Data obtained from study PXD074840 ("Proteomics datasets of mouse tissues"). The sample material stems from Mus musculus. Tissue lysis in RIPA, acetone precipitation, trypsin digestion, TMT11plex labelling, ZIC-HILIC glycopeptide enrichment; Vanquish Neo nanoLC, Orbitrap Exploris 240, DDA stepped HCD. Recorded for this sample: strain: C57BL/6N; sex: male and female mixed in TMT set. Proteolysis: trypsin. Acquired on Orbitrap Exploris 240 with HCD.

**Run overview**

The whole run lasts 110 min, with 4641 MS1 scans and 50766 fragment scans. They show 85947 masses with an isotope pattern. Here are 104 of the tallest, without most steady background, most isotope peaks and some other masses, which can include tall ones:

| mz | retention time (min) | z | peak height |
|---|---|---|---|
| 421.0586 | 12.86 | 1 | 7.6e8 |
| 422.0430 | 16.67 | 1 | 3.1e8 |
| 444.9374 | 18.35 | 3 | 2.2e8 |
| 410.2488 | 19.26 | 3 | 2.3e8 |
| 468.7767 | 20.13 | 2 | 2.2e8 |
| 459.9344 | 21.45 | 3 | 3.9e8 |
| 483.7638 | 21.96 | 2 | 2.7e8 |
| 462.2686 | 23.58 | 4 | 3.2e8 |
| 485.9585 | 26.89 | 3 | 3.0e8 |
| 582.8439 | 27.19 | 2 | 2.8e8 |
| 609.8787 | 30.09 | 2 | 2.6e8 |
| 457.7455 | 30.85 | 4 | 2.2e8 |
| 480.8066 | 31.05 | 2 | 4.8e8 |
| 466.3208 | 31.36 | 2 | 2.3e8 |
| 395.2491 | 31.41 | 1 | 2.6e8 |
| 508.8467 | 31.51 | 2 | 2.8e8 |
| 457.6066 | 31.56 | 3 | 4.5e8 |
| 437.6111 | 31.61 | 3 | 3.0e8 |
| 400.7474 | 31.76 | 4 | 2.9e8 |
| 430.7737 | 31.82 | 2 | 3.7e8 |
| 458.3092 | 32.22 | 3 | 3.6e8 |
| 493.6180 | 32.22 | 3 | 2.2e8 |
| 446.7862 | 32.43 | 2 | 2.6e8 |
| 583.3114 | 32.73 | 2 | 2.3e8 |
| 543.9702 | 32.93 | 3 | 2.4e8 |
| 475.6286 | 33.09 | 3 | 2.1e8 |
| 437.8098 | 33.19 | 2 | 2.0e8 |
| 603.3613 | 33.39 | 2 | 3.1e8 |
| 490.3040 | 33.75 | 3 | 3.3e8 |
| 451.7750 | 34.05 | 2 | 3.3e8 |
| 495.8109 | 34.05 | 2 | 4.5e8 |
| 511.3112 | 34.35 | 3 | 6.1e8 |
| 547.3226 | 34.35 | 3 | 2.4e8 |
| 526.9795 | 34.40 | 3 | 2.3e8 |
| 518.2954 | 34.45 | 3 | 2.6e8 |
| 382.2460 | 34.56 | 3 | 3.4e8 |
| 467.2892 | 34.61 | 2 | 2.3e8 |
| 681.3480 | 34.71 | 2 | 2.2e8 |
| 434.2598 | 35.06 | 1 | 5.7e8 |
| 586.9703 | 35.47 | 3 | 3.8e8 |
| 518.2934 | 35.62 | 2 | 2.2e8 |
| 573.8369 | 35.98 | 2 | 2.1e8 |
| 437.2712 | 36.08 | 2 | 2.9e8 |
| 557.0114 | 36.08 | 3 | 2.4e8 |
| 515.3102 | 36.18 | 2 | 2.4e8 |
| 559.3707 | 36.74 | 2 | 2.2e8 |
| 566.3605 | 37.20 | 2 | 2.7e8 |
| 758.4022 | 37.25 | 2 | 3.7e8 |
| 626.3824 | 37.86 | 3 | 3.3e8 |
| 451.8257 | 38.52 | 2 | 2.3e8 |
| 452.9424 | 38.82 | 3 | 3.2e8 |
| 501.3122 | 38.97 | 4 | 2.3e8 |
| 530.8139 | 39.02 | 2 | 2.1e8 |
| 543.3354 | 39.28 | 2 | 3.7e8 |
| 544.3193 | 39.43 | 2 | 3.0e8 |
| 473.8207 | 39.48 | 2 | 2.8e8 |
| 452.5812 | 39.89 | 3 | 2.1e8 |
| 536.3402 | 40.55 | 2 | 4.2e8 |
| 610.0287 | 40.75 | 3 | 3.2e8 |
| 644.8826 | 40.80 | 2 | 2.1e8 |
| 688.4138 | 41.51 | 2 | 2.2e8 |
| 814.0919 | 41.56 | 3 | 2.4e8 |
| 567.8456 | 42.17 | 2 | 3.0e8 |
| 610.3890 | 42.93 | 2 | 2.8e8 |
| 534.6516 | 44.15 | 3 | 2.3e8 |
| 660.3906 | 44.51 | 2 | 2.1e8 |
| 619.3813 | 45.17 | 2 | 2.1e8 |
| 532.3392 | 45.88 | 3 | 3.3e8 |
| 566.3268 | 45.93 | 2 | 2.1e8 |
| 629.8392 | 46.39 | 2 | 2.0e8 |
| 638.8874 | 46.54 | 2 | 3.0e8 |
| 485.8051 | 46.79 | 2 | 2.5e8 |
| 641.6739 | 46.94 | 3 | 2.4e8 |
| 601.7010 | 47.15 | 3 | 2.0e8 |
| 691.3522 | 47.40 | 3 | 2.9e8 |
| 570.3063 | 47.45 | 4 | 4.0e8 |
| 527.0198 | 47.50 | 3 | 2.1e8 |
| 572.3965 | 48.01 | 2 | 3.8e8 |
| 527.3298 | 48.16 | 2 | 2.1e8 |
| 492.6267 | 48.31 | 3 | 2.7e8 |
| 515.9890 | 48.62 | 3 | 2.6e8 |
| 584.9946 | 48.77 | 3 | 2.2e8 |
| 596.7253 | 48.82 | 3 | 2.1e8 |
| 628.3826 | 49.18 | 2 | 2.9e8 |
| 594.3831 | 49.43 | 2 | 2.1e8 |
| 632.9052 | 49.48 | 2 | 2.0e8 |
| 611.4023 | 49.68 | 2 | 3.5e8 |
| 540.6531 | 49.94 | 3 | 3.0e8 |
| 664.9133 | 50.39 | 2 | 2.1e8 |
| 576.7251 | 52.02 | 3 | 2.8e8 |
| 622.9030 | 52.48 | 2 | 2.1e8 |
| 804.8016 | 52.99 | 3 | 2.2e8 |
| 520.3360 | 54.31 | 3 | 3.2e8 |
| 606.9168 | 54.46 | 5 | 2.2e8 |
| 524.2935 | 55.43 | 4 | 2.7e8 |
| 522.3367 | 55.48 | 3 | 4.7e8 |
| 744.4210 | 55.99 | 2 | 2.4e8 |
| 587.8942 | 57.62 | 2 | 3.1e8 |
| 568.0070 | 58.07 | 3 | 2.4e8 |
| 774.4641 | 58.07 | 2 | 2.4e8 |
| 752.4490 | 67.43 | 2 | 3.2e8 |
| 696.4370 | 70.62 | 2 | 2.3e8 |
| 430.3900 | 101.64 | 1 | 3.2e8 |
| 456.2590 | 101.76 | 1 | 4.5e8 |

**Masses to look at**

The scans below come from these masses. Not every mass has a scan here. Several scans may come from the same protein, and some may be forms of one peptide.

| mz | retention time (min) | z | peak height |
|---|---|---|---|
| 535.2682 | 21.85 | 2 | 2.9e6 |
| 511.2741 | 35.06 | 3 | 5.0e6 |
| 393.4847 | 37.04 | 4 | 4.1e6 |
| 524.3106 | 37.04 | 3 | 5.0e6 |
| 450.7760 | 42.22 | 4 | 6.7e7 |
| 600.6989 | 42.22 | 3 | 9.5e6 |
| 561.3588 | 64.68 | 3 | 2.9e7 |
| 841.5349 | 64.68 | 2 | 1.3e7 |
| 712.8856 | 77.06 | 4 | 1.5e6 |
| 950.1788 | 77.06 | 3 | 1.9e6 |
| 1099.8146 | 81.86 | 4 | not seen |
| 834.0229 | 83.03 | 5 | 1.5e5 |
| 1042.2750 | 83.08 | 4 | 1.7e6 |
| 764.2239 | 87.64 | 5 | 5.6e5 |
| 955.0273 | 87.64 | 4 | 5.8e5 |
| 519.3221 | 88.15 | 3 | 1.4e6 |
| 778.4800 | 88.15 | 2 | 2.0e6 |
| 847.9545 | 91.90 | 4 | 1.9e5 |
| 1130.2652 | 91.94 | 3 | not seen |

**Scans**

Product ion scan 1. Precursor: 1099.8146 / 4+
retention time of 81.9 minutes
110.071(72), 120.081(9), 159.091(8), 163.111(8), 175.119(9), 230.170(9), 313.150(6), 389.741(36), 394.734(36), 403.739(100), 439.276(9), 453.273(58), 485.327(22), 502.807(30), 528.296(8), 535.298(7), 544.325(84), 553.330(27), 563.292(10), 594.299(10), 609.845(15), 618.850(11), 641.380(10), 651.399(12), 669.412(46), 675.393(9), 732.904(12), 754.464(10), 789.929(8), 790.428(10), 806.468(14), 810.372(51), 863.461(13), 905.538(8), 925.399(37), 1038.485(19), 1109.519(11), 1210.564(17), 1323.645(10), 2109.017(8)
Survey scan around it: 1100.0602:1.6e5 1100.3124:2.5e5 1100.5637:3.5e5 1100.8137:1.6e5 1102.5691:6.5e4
Annotation:
  175.119 y1 +R
  594.299 y5
  810.372 y7 +SE
  925.399 y8 +N[+0.9840]
  1038.485 y9 +L
  1109.519 y10 +A
  1210.564 y11 +T
  1323.645 y12 +I
  2109.017 y20
  485.327 b3 +[+229.1629]-AAL
  669.412 b5 +PS
  806.468 b6 +H
  403.739 b6^2
  905.538 b7 +V
  453.273 b7^2
  502.807 b8^2 +V
  553.330 b9^2 +T
  618.850 b10^2 +M
  675.393 b11^2 +L
  732.904 b12^2 +D
  789.929 b13^2 +N
  863.461 b14^2 +F
  651.399 b5-18
  394.734 b6-18^2
  544.325 b9-18^2
  609.845 b10-18^2
  313.150 internal PTN
  563.292 internal PTNLH
  110.071 imm(H)
  120.081 imm(F)
  230.170 tag ion
  790.428 b13^2+i
Peptide matches:
#1 [+229.1629]-AALPSHVVTMLDNFPTNLHPMSQLSAAITALN[+0.9840]SESNFAR - 98%
Source protein: Citrate synthase, mitochondrial (Cs, Q9CZU6)

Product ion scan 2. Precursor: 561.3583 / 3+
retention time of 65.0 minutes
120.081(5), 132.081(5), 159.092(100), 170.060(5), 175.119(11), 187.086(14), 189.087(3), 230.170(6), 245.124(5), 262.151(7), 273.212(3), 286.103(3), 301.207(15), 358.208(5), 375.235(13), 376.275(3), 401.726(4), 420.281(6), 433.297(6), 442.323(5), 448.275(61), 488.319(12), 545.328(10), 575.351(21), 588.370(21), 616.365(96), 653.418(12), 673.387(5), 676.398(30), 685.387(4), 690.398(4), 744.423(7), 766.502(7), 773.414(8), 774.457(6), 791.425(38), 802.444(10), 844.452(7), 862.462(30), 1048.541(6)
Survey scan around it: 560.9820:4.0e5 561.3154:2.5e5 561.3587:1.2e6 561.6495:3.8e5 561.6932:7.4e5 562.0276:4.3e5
Annotation:
  376.275 y1 +K[+229.1629]
  433.297 y2 +G
  690.398 y4 +EQ
  442.323 b2 +[+229.1629]-IV
  653.418 b4 +PN
  766.502 b5 +I
  230.170 tag ion
Peptide matches:
#1 [+229.1629]-IVPNILLEQGK[+229.1629] - 90%
Source protein: Citrate synthase, mitochondrial (Cs, Q9CZU6)

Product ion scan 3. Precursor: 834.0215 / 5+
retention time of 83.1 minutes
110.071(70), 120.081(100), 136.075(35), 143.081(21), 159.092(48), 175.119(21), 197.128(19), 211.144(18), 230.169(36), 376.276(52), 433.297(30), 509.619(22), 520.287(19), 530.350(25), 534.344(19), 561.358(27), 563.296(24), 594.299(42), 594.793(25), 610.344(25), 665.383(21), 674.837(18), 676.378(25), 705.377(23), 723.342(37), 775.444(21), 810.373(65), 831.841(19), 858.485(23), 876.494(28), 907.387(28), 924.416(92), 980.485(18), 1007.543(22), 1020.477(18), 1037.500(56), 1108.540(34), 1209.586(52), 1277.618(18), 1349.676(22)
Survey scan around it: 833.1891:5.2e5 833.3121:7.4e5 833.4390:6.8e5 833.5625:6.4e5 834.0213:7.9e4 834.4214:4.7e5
Compared with scan 1, the neutral mass is about 230.16 Da lighter. The peaks in common include that scan's y1, y5 and y7.
Annotation:
  175.119 y1 +R
  594.299 y5
  723.342 y6 +E
  810.373 y7 +S
  924.416 y8 +N
  1037.500 y9 +L
  1108.540 y10 +A
  1209.586 y11 +T
  143.081 b2 +AA
  676.378 b7
  775.444 b8 +V
  876.494 b9 +T
  1349.676 b13
  907.387 y8-17
  1020.477 y9-17
  858.485 b9-18
  211.144 internal LP
  520.287 internal PSHVV
  563.296 internal PTNLH
  110.071 imm(H)
  120.081 imm(F)
Peptide matches:
#1 AALPSHVVTMLDNFPTNLHPMSQLSAAITALNSESNFAR - 90%
Source protein: Citrate synthase, mitochondrial (Cs, Q9CZU6)

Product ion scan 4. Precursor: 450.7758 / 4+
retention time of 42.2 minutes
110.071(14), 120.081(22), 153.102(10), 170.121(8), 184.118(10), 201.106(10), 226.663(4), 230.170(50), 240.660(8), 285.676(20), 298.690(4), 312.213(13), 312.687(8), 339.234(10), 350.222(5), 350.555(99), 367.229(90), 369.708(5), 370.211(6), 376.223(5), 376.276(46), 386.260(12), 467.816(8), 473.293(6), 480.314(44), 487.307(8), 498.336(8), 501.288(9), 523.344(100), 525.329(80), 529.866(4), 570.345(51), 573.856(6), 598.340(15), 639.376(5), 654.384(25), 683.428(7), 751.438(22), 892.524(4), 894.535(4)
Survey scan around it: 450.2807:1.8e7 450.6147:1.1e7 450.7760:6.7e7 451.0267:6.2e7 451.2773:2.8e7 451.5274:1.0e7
Annotation:
  376.276 y1 +K[+229.1629]
  523.344 y2 +F
  654.384 y3 +M
  751.438 y4 +P
  376.223 y4^2
  367.229 b1 +[+229.1629]-H
  184.118 b1^2
  480.314 b2 +L
  240.660 b2^2
  467.816 b4^2 +PK[+229.1629]
  312.213 b4^3
  525.329 b5^2 +D
  350.555 b5^3
  573.856 b6^2 +P
  639.376 b7^2 +M
  339.234 a1
  473.293 internal K[+229.1629]D
  570.345 internal PK[+229.1629]D
  683.428 internal LPK[+229.1629]D
  110.071 imm(H)
  120.081 imm(F)
  230.170 tag ion
Peptide matches:
#1 [+229.1629]-HLPK[+229.1629]DPMFK[+229.1629] - 99%
Source protein: Citrate synthase, mitochondrial (Cs, Q9CZU6)

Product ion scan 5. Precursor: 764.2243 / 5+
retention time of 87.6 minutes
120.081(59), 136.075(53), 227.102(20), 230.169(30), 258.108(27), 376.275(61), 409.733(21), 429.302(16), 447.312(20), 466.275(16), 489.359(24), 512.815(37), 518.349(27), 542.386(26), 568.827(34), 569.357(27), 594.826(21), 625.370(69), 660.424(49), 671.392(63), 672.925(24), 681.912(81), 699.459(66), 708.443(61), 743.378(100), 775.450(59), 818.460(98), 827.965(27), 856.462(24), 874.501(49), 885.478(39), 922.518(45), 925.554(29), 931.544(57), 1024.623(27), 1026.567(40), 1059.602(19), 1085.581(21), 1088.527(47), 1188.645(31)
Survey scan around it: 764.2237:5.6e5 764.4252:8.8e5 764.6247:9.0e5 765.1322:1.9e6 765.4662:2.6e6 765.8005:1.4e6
Annotation:
  376.275 y1 +K[+229.1629]
  447.312 y2 +A
  518.349 y3 +A
  874.501 y6 +PC[+57.0215]V
  672.925 y8^2 +K[+229.1629]L
  708.443 y9^2 +A
  568.827 b5^2
  625.370 b6^2 +L
  681.912 b7^2 +I
  827.965 b9^2 +YE
  885.478 b10^2 +D
  1088.527 b13^2 +C[+57.0215]MD
  429.302 y2-18
  542.386 internal IAK[+229.1629]
  136.075 imm(Y)
  230.169 tag ion
Peptide matches:
#1 [+229.1629]-AK[+229.1629]YWELIYEDC[+57.0215]MDLIAK[+229.1629]LPC[+57.0215]VAAK[+229.1629] - 99%
Source protein: Citrate synthase, mitochondrial (Cs, Q9CZU6)

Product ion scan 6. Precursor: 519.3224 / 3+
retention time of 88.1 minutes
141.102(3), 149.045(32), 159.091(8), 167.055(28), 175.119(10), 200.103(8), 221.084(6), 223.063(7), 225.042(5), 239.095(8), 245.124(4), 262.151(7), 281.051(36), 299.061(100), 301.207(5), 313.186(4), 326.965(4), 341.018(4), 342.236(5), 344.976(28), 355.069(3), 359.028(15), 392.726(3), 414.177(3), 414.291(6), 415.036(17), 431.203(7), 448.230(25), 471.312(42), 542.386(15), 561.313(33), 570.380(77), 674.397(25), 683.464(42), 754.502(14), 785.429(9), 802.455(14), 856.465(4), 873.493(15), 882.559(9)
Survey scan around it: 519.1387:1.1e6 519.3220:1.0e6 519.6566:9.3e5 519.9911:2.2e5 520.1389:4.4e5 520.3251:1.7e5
Annotation:
  175.119 y1 +R
  262.151 y2 +S
  448.230 y3 +W
  561.313 y4 +I
  674.397 y5 +L
  802.455 y6 +Q
  873.493 y7 +A
  301.207 b1 +[+229.1629]-A
  414.291 b2 +L
  471.312 b3 +G
  570.380 b4 +V
  683.464 b5 +L
  754.502 b6 +A
  882.559 b7 +Q
  245.124 y2-17
  431.203 y3-17
  785.429 y6-17
  392.726 y6-18^2
  856.465 y7-17
  542.386 a4
  200.103 internal AQ
  313.186 internal LAQ
  159.091 imm(W)
Peptide matches:
#1 [+229.1629]-ALGVLAQLIWSR - 99%
Source protein: Citrate synthase, mitochondrial (Cs, Q9CZU6)

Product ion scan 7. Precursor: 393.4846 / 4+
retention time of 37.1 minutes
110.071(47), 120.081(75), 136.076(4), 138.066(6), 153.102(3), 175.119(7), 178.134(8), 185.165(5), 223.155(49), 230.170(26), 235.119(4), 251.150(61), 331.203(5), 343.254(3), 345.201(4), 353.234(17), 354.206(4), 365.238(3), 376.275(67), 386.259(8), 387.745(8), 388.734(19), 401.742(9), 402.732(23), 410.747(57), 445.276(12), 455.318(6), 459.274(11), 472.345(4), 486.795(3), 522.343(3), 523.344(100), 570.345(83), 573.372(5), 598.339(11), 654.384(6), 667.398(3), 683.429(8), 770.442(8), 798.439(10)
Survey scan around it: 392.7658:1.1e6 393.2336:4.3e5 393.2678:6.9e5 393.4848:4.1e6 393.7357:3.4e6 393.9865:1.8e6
Compared with scan 4, the neutral mass is about 229.16 Da lighter. Shared peaks include that scan's y1, y2 and y3. Shifted by that mass, divided by the ion's charge: scan 4's b2 to 251.150, b4^2 to 353.234, b5^2 to 410.747, b6^2 to 459.274.
Annotation:
  376.275 y1 +K[+229.1629]
  523.344 y2 +F
  654.384 y3 +M
  251.150 b2 +HL
  353.234 b4^2 +PK[+229.1629]
  410.747 b5^2 +D
  459.274 b6^2 +P
  401.742 b5-18^2
  223.155 a2
  455.318 internal PK[+229.1629]
  570.345 internal PK[+229.1629]D
  667.398 internal PK[+229.1629]DP
  683.429 internal LPK[+229.1629]D
  798.439 internal PK[+229.1629]DPM
  110.071 imm(H)
  120.081 imm(F)
  230.170 tag ion
Peptide matches:
#1 HLPK[+229.1629]DPMFK[+229.1629] - 99%
Source protein: Citrate synthase, mitochondrial (Cs, Q9CZU6)

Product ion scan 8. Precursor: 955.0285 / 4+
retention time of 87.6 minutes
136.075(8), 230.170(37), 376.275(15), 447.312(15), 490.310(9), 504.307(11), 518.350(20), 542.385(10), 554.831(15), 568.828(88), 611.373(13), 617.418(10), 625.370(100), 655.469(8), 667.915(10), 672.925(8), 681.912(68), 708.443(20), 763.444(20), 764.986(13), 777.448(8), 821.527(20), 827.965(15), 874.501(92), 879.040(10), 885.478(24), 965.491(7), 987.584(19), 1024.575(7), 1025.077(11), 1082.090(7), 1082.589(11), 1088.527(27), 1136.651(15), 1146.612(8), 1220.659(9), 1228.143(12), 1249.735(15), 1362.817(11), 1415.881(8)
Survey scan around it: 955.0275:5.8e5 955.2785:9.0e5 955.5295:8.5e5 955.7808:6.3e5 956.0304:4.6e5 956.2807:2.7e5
The same neutral mass as scan 5, at another charge and at about the same time. Recurring here: scan 5's b10^2, b13^2, y1, y2, y3, y6, y8^2 and y9^2.
Annotation:
  376.275 y1 +K[+229.1629]
  447.312 y2 +A
  518.350 y3 +A
  617.418 y4 +V
  777.448 y5 +C[+57.0215]
  874.501 y6 +P
  987.584 y7 +L
  672.925 y8^2 +K[+229.1629]
  1415.881 y9 +A
  708.443 y9^2
  764.986 y10^2 +I
  879.040 y12^2 +DL
  1024.575 y14^2 +C[+57.0215]M
  1082.090 y15^2 +D
  1146.612 y16^2 +E
  1228.143 y17^2 +Y
  821.527 b3 +[+229.1629]-AK[+229.1629]Y
  504.307 b4^2 +W
  1136.651 b5 +E
  568.828 b5^2
  1249.735 b6 +L
  625.370 b6^2
  1362.817 b7 +I
  681.912 b7^2
  763.444 b8^2 +Y
  827.965 b9^2 +E
  885.478 b10^2 +D
  965.491 b11^2 +C[+57.0215]
  1088.527 b13^2 +MD
  542.385 internal IAK[+229.1629]
  655.469 internal LIAK[+229.1629]
  136.075 imm(Y)
  230.170 tag ion
  1025.077 y14^2+i
  1082.589 y15^2+i
Peptide matches:
#1 [+229.1629]-AK[+229.1629]YWELIYEDC[+57.0215]MDLIAK[+229.1629]LPC[+57.0215]VAAK[+229.1629] - 99%
Source protein: Citrate synthase, mitochondrial (Cs, Q9CZU6)

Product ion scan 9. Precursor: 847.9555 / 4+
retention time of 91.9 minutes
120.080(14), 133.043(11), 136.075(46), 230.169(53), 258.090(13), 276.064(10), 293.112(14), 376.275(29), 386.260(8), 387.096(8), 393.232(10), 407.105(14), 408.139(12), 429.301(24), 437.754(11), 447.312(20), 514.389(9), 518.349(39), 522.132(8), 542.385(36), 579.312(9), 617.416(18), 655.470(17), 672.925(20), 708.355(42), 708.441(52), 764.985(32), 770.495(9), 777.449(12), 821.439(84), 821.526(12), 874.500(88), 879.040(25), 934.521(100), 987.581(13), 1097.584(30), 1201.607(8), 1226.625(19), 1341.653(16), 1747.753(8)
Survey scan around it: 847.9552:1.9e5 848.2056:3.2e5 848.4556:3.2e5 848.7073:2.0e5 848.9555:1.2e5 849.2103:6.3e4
Against scan 8, the neutral mass is about 428.29 Da lighter. The peaks in common include that scan's y4, y5, y6, y7, y8^2, y9^2, y10^2 and y12^2. Shifted by that mass: that scan's b3 to 393.232 (b1 here), b5 to 708.355 (b3 here), b6 to 821.439 (b4 here), b7 to 934.521 (b5 here).
Annotation:
  376.275 y1 +K[+229.1629]
  447.312 y2 +A
  518.349 y3 +A
  617.416 y4 +V
  777.449 y5 +C[+57.0215]
  874.500 y6 +P
  437.754 y6^2
  987.581 y7 +L
  672.925 y8^2 +K[+229.1629]
  708.441 y9^2 +A
  764.985 y10^2 +I
  821.526 y11^2 +L
  879.040 y12^2 +D
  393.232 b1 +[+229.1629]-Y
  579.312 b2 +W
  708.355 b3 +E
  821.439 b4 +L
  934.521 b5 +I
  1097.584 b6 +Y
  1226.625 b7 +E
  1341.653 b8 +D
  1747.753 b11 +C[+57.0215]MD
  1201.607 b15^2
  429.301 y2-18
  258.090 internal PC[+57.0215]
  276.064 internal DC[+57.0215]
  293.112 internal YE
  407.105 internal DC[+57.0215]M
  408.139 internal YED
  522.132 internal DC[+57.0215]MD
  542.385 internal IAK[+229.1629]
  655.470 internal LIAK[+229.1629]
  133.043 imm(C(cam))
  136.075 imm(Y)
  230.169 tag ion
Peptide matches:
#1 [+229.1629]-YWELIYEDC[+57.0215]MDLIAK[+229.1629]LPC[+57.0215]VAAK[+229.1629] - 99%
Source protein: Citrate synthase, mitochondrial (Cs, Q9CZU6)

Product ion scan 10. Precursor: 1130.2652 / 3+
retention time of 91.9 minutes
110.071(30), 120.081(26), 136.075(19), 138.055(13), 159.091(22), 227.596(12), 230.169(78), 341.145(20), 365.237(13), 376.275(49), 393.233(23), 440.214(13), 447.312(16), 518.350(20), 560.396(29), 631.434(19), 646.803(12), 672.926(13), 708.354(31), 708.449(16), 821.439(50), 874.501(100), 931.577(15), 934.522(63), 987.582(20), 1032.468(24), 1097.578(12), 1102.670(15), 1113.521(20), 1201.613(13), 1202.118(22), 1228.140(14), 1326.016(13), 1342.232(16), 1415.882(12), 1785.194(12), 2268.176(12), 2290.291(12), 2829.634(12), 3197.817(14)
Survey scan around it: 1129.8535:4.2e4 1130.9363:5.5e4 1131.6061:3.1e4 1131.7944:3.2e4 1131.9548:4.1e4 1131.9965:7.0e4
The same neutral mass as scan 9, at another charge and at about the same time. Shared peaks include scan 9's b15^2, y1, y2, y3, y6, y7, y8^2 and y9^2.
Annotation:
  376.275 y1 +K[+229.1629]
  447.312 y2 +A
  518.350 y3 +A
  874.501 y6 +PC[+57.0215]V
  987.582 y7 +L
  672.926 y8^2 +K[+229.1629]
  1415.882 y9 +A
  708.449 y9^2
  1228.140 y17^2
  393.233 b1 +[+229.1629]-Y
  708.354 b3 +WE
  821.439 b4 +L
  934.522 b5 +I
  1097.578 b6 +Y
  1201.613 b15^2
  365.237 a1
  136.075 imm(Y)
  159.091 imm(W)
  230.169 tag ion
  1202.118 b15^2+i
Peptide matches:
#1 [+229.1629]-YWELIYEDC[+57.0215]MDLIAK[+229.1629]LPC[+57.0215]VAAK[+229.1629] - 99%
Source protein: Citrate synthase, mitochondrial (Cs, Q9CZU6)

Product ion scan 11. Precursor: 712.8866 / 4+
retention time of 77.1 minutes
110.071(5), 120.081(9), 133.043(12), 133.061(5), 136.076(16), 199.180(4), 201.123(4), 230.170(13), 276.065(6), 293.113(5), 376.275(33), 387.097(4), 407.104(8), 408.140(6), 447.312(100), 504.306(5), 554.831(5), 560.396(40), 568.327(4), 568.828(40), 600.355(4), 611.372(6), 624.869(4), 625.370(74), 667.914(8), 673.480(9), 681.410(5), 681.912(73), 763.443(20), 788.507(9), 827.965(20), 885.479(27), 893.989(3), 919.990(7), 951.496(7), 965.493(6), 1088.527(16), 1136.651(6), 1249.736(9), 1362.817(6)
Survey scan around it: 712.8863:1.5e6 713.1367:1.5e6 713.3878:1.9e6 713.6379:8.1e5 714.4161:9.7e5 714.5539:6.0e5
Relative to scan 8, the neutral mass is about 968.57 Da lighter. Shared peaks include scan 8's b7^2, b8^2, b9^2, b10^2, b11^2, b13^2, y1 and y2.
Annotation:
  376.275 y1 +K[+229.1629]
  447.312 y2 +A
  560.396 y3 +I
  673.480 y4 +L
  788.507 y5 +D
  504.306 b4^2
  1136.651 b5 +E
  568.828 b5^2
  1249.736 b6 +L
  625.370 b6^2
  1362.817 b7 +I
  681.912 b7^2
  763.443 b8^2 +Y
  827.965 b9^2 +E
  885.479 b10^2 +D
  965.493 b11^2 +C[+57.0215]
  1088.527 b13^2 +MD
  276.065 internal DC[+57.0215]
  293.113 internal YE
  407.104 internal DC[+57.0215]M
  408.140 internal YED
  133.043 imm(C(cam))
  136.076 imm(Y)
  230.170 tag ion
Peptide matches:
#1 [+229.1629]-AK[+229.1629]YWELIYEDC[+57.0215]MDLIAK[+229.1629] - 99%
Source protein: Citrate synthase, mitochondrial (Cs, Q9CZU6)

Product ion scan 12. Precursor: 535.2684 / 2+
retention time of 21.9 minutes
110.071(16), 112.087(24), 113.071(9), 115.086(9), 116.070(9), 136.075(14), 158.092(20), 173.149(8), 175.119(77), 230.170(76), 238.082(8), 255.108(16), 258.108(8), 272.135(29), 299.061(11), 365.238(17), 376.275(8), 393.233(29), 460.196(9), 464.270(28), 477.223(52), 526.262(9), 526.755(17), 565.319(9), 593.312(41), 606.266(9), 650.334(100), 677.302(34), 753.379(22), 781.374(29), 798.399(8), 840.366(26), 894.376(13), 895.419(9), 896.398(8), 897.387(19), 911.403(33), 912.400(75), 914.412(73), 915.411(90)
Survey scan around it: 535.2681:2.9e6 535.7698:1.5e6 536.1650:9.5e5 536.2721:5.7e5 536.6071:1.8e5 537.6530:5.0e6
Annotation:
  175.119 y1 +R
  477.223 y4 +GMN
  606.266 y5 +E
  677.302 y6 +A
  393.233 b1 +[+229.1629]-Y
  464.270 b2 +A
  593.312 b3 +E
  650.334 b4 +G
  781.374 b5 +M
  895.419 b6 +N
  158.092 y1-17
  272.135 y2-17
  460.196 y4-17
  365.238 a1
  565.319 a3
  753.379 a5
  526.262 p-18^2
  526.755 p-17^2
  258.108 internal AEG
  112.087 imm(R-17)
  136.075 imm(Y)
  230.170 tag ion
Peptide matches:
#1 [+229.1629]-YAEGMNR - 99%
Source protein: Citrate synthase, mitochondrial (Cs, Q9CZU6)

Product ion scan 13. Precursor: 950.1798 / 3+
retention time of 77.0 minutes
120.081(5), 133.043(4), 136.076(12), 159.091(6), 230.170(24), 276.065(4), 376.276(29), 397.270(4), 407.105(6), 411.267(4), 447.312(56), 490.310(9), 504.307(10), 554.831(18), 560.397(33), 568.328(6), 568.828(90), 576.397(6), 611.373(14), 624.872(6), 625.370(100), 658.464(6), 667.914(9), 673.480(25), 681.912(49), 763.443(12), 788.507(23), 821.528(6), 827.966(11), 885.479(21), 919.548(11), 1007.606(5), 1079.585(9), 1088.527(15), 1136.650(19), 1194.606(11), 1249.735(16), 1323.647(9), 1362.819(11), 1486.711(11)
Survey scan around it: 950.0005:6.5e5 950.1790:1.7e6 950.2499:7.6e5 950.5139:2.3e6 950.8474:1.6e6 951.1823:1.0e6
The same neutral mass as scan 11, in a different charge state and at about the same time. The peaks in common include scan 11's b9^2, b10^2, b13^2, y1, y2, y3, y4 and y5.
Annotation:
  376.276 y1 +K[+229.1629]
  447.312 y2 +A
  560.397 y3 +I
  673.480 y4 +L
  788.507 y5 +D
  919.548 y6 +M
  1079.585 y7 +C[+57.0215]
  1194.606 y8 +D
  1323.647 y9 +E
  1486.711 y10 +Y
  658.464 b2 +[+229.1629]-AK[+229.1629]
  821.528 b3 +Y
  411.267 b3^2
  1007.606 b4 +W
  504.307 b4^2
  1136.650 b5 +E
  568.828 b5^2
  1249.735 b6 +L
  625.370 b6^2
  1362.819 b7 +I
  681.912 b7^2
  763.443 b8^2 +Y
  827.966 b9^2 +E
  885.479 b10^2 +D
  1088.527 b13^2 +C[+57.0215]MD
  276.065 internal DC[+57.0215]
  407.105 internal DC[+57.0215]M
  133.043 imm(C(cam))
  136.076 imm(Y)
  159.091 imm(W)
  230.170 tag ion
Peptide matches:
#1 [+229.1629]-AK[+229.1629]YWELIYEDC[+57.0215]MDLIAK[+229.1629] - 99%
Source protein: Citrate synthase, mitochondrial (Cs, Q9CZU6)

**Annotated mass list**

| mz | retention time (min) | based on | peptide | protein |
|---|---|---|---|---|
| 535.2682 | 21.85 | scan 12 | [+229.1629]-YAEGMNR | Cs |
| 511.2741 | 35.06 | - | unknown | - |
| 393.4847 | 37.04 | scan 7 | HLPK[+229.1629]DPMFK[+229.1629] | Cs |
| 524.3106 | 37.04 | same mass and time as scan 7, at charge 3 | HLPK[+229.1629]DPMFK[+229.1629] | Cs |
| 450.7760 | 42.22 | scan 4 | [+229.1629]-HLPK[+229.1629]DPMFK[+229.1629] | Cs |
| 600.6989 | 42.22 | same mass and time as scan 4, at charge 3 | [+229.1629]-HLPK[+229.1629]DPMFK[+229.1629] | Cs |
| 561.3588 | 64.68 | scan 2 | [+229.1629]-IVPNILLEQGK[+229.1629] | Cs |
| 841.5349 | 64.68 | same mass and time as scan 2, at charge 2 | [+229.1629]-IVPNILLEQGK[+229.1629] | Cs |
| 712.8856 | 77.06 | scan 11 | [+229.1629]-AK[+229.1629]YWELIYEDC[+57.0215]MDLIAK[+229.1629] | Cs |
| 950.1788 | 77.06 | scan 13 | [+229.1629]-AK[+229.1629]YWELIYEDC[+57.0215]MDLIAK[+229.1629] | Cs |
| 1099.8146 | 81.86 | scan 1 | [+229.1629]-AALPSHVVTMLDNFPTNLHPMSQLSAAITALN[+0.9840]SESNFAR | Cs |
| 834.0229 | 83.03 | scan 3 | AALPSHVVTMLDNFPTNLHPMSQLSAAITALNSESNFAR | Cs |
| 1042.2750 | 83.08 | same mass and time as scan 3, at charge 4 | AALPSHVVTMLDNFPTNLHPMSQLSAAITALNSESNFAR | Cs |
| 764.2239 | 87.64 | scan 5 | [+229.1629]-AK[+229.1629]YWELIYEDC[+57.0215]MDLIAK[+229.1629]LPC[+57.0215]VAAK[+229.1629] | Cs |
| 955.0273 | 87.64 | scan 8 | [+229.1629]-AK[+229.1629]YWELIYEDC[+57.0215]MDLIAK[+229.1629]LPC[+57.0215]VAAK[+229.1629] | Cs |
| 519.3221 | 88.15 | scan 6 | [+229.1629]-ALGVLAQLIWSR | Cs |
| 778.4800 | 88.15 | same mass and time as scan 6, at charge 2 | [+229.1629]-ALGVLAQLIWSR | Cs |
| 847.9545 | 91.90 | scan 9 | [+229.1629]-YWELIYEDC[+57.0215]MDLIAK[+229.1629]LPC[+57.0215]VAAK[+229.1629] | Cs |
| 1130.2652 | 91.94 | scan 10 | [+229.1629]-YWELIYEDC[+57.0215]MDLIAK[+229.1629]LPC[+57.0215]VAAK[+229.1629] | Cs |

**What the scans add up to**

- Scans 1, 2, 3, 4, 5, 6, 7, 8, 9, 10, 11, 12 and 13: 8 peptides of Citrate synthase, mitochondrial (Cs, Q9CZU6). These scans cover residues 145-183, 185-215, 367-375, 383-393 and 429-440 of its 464 residues.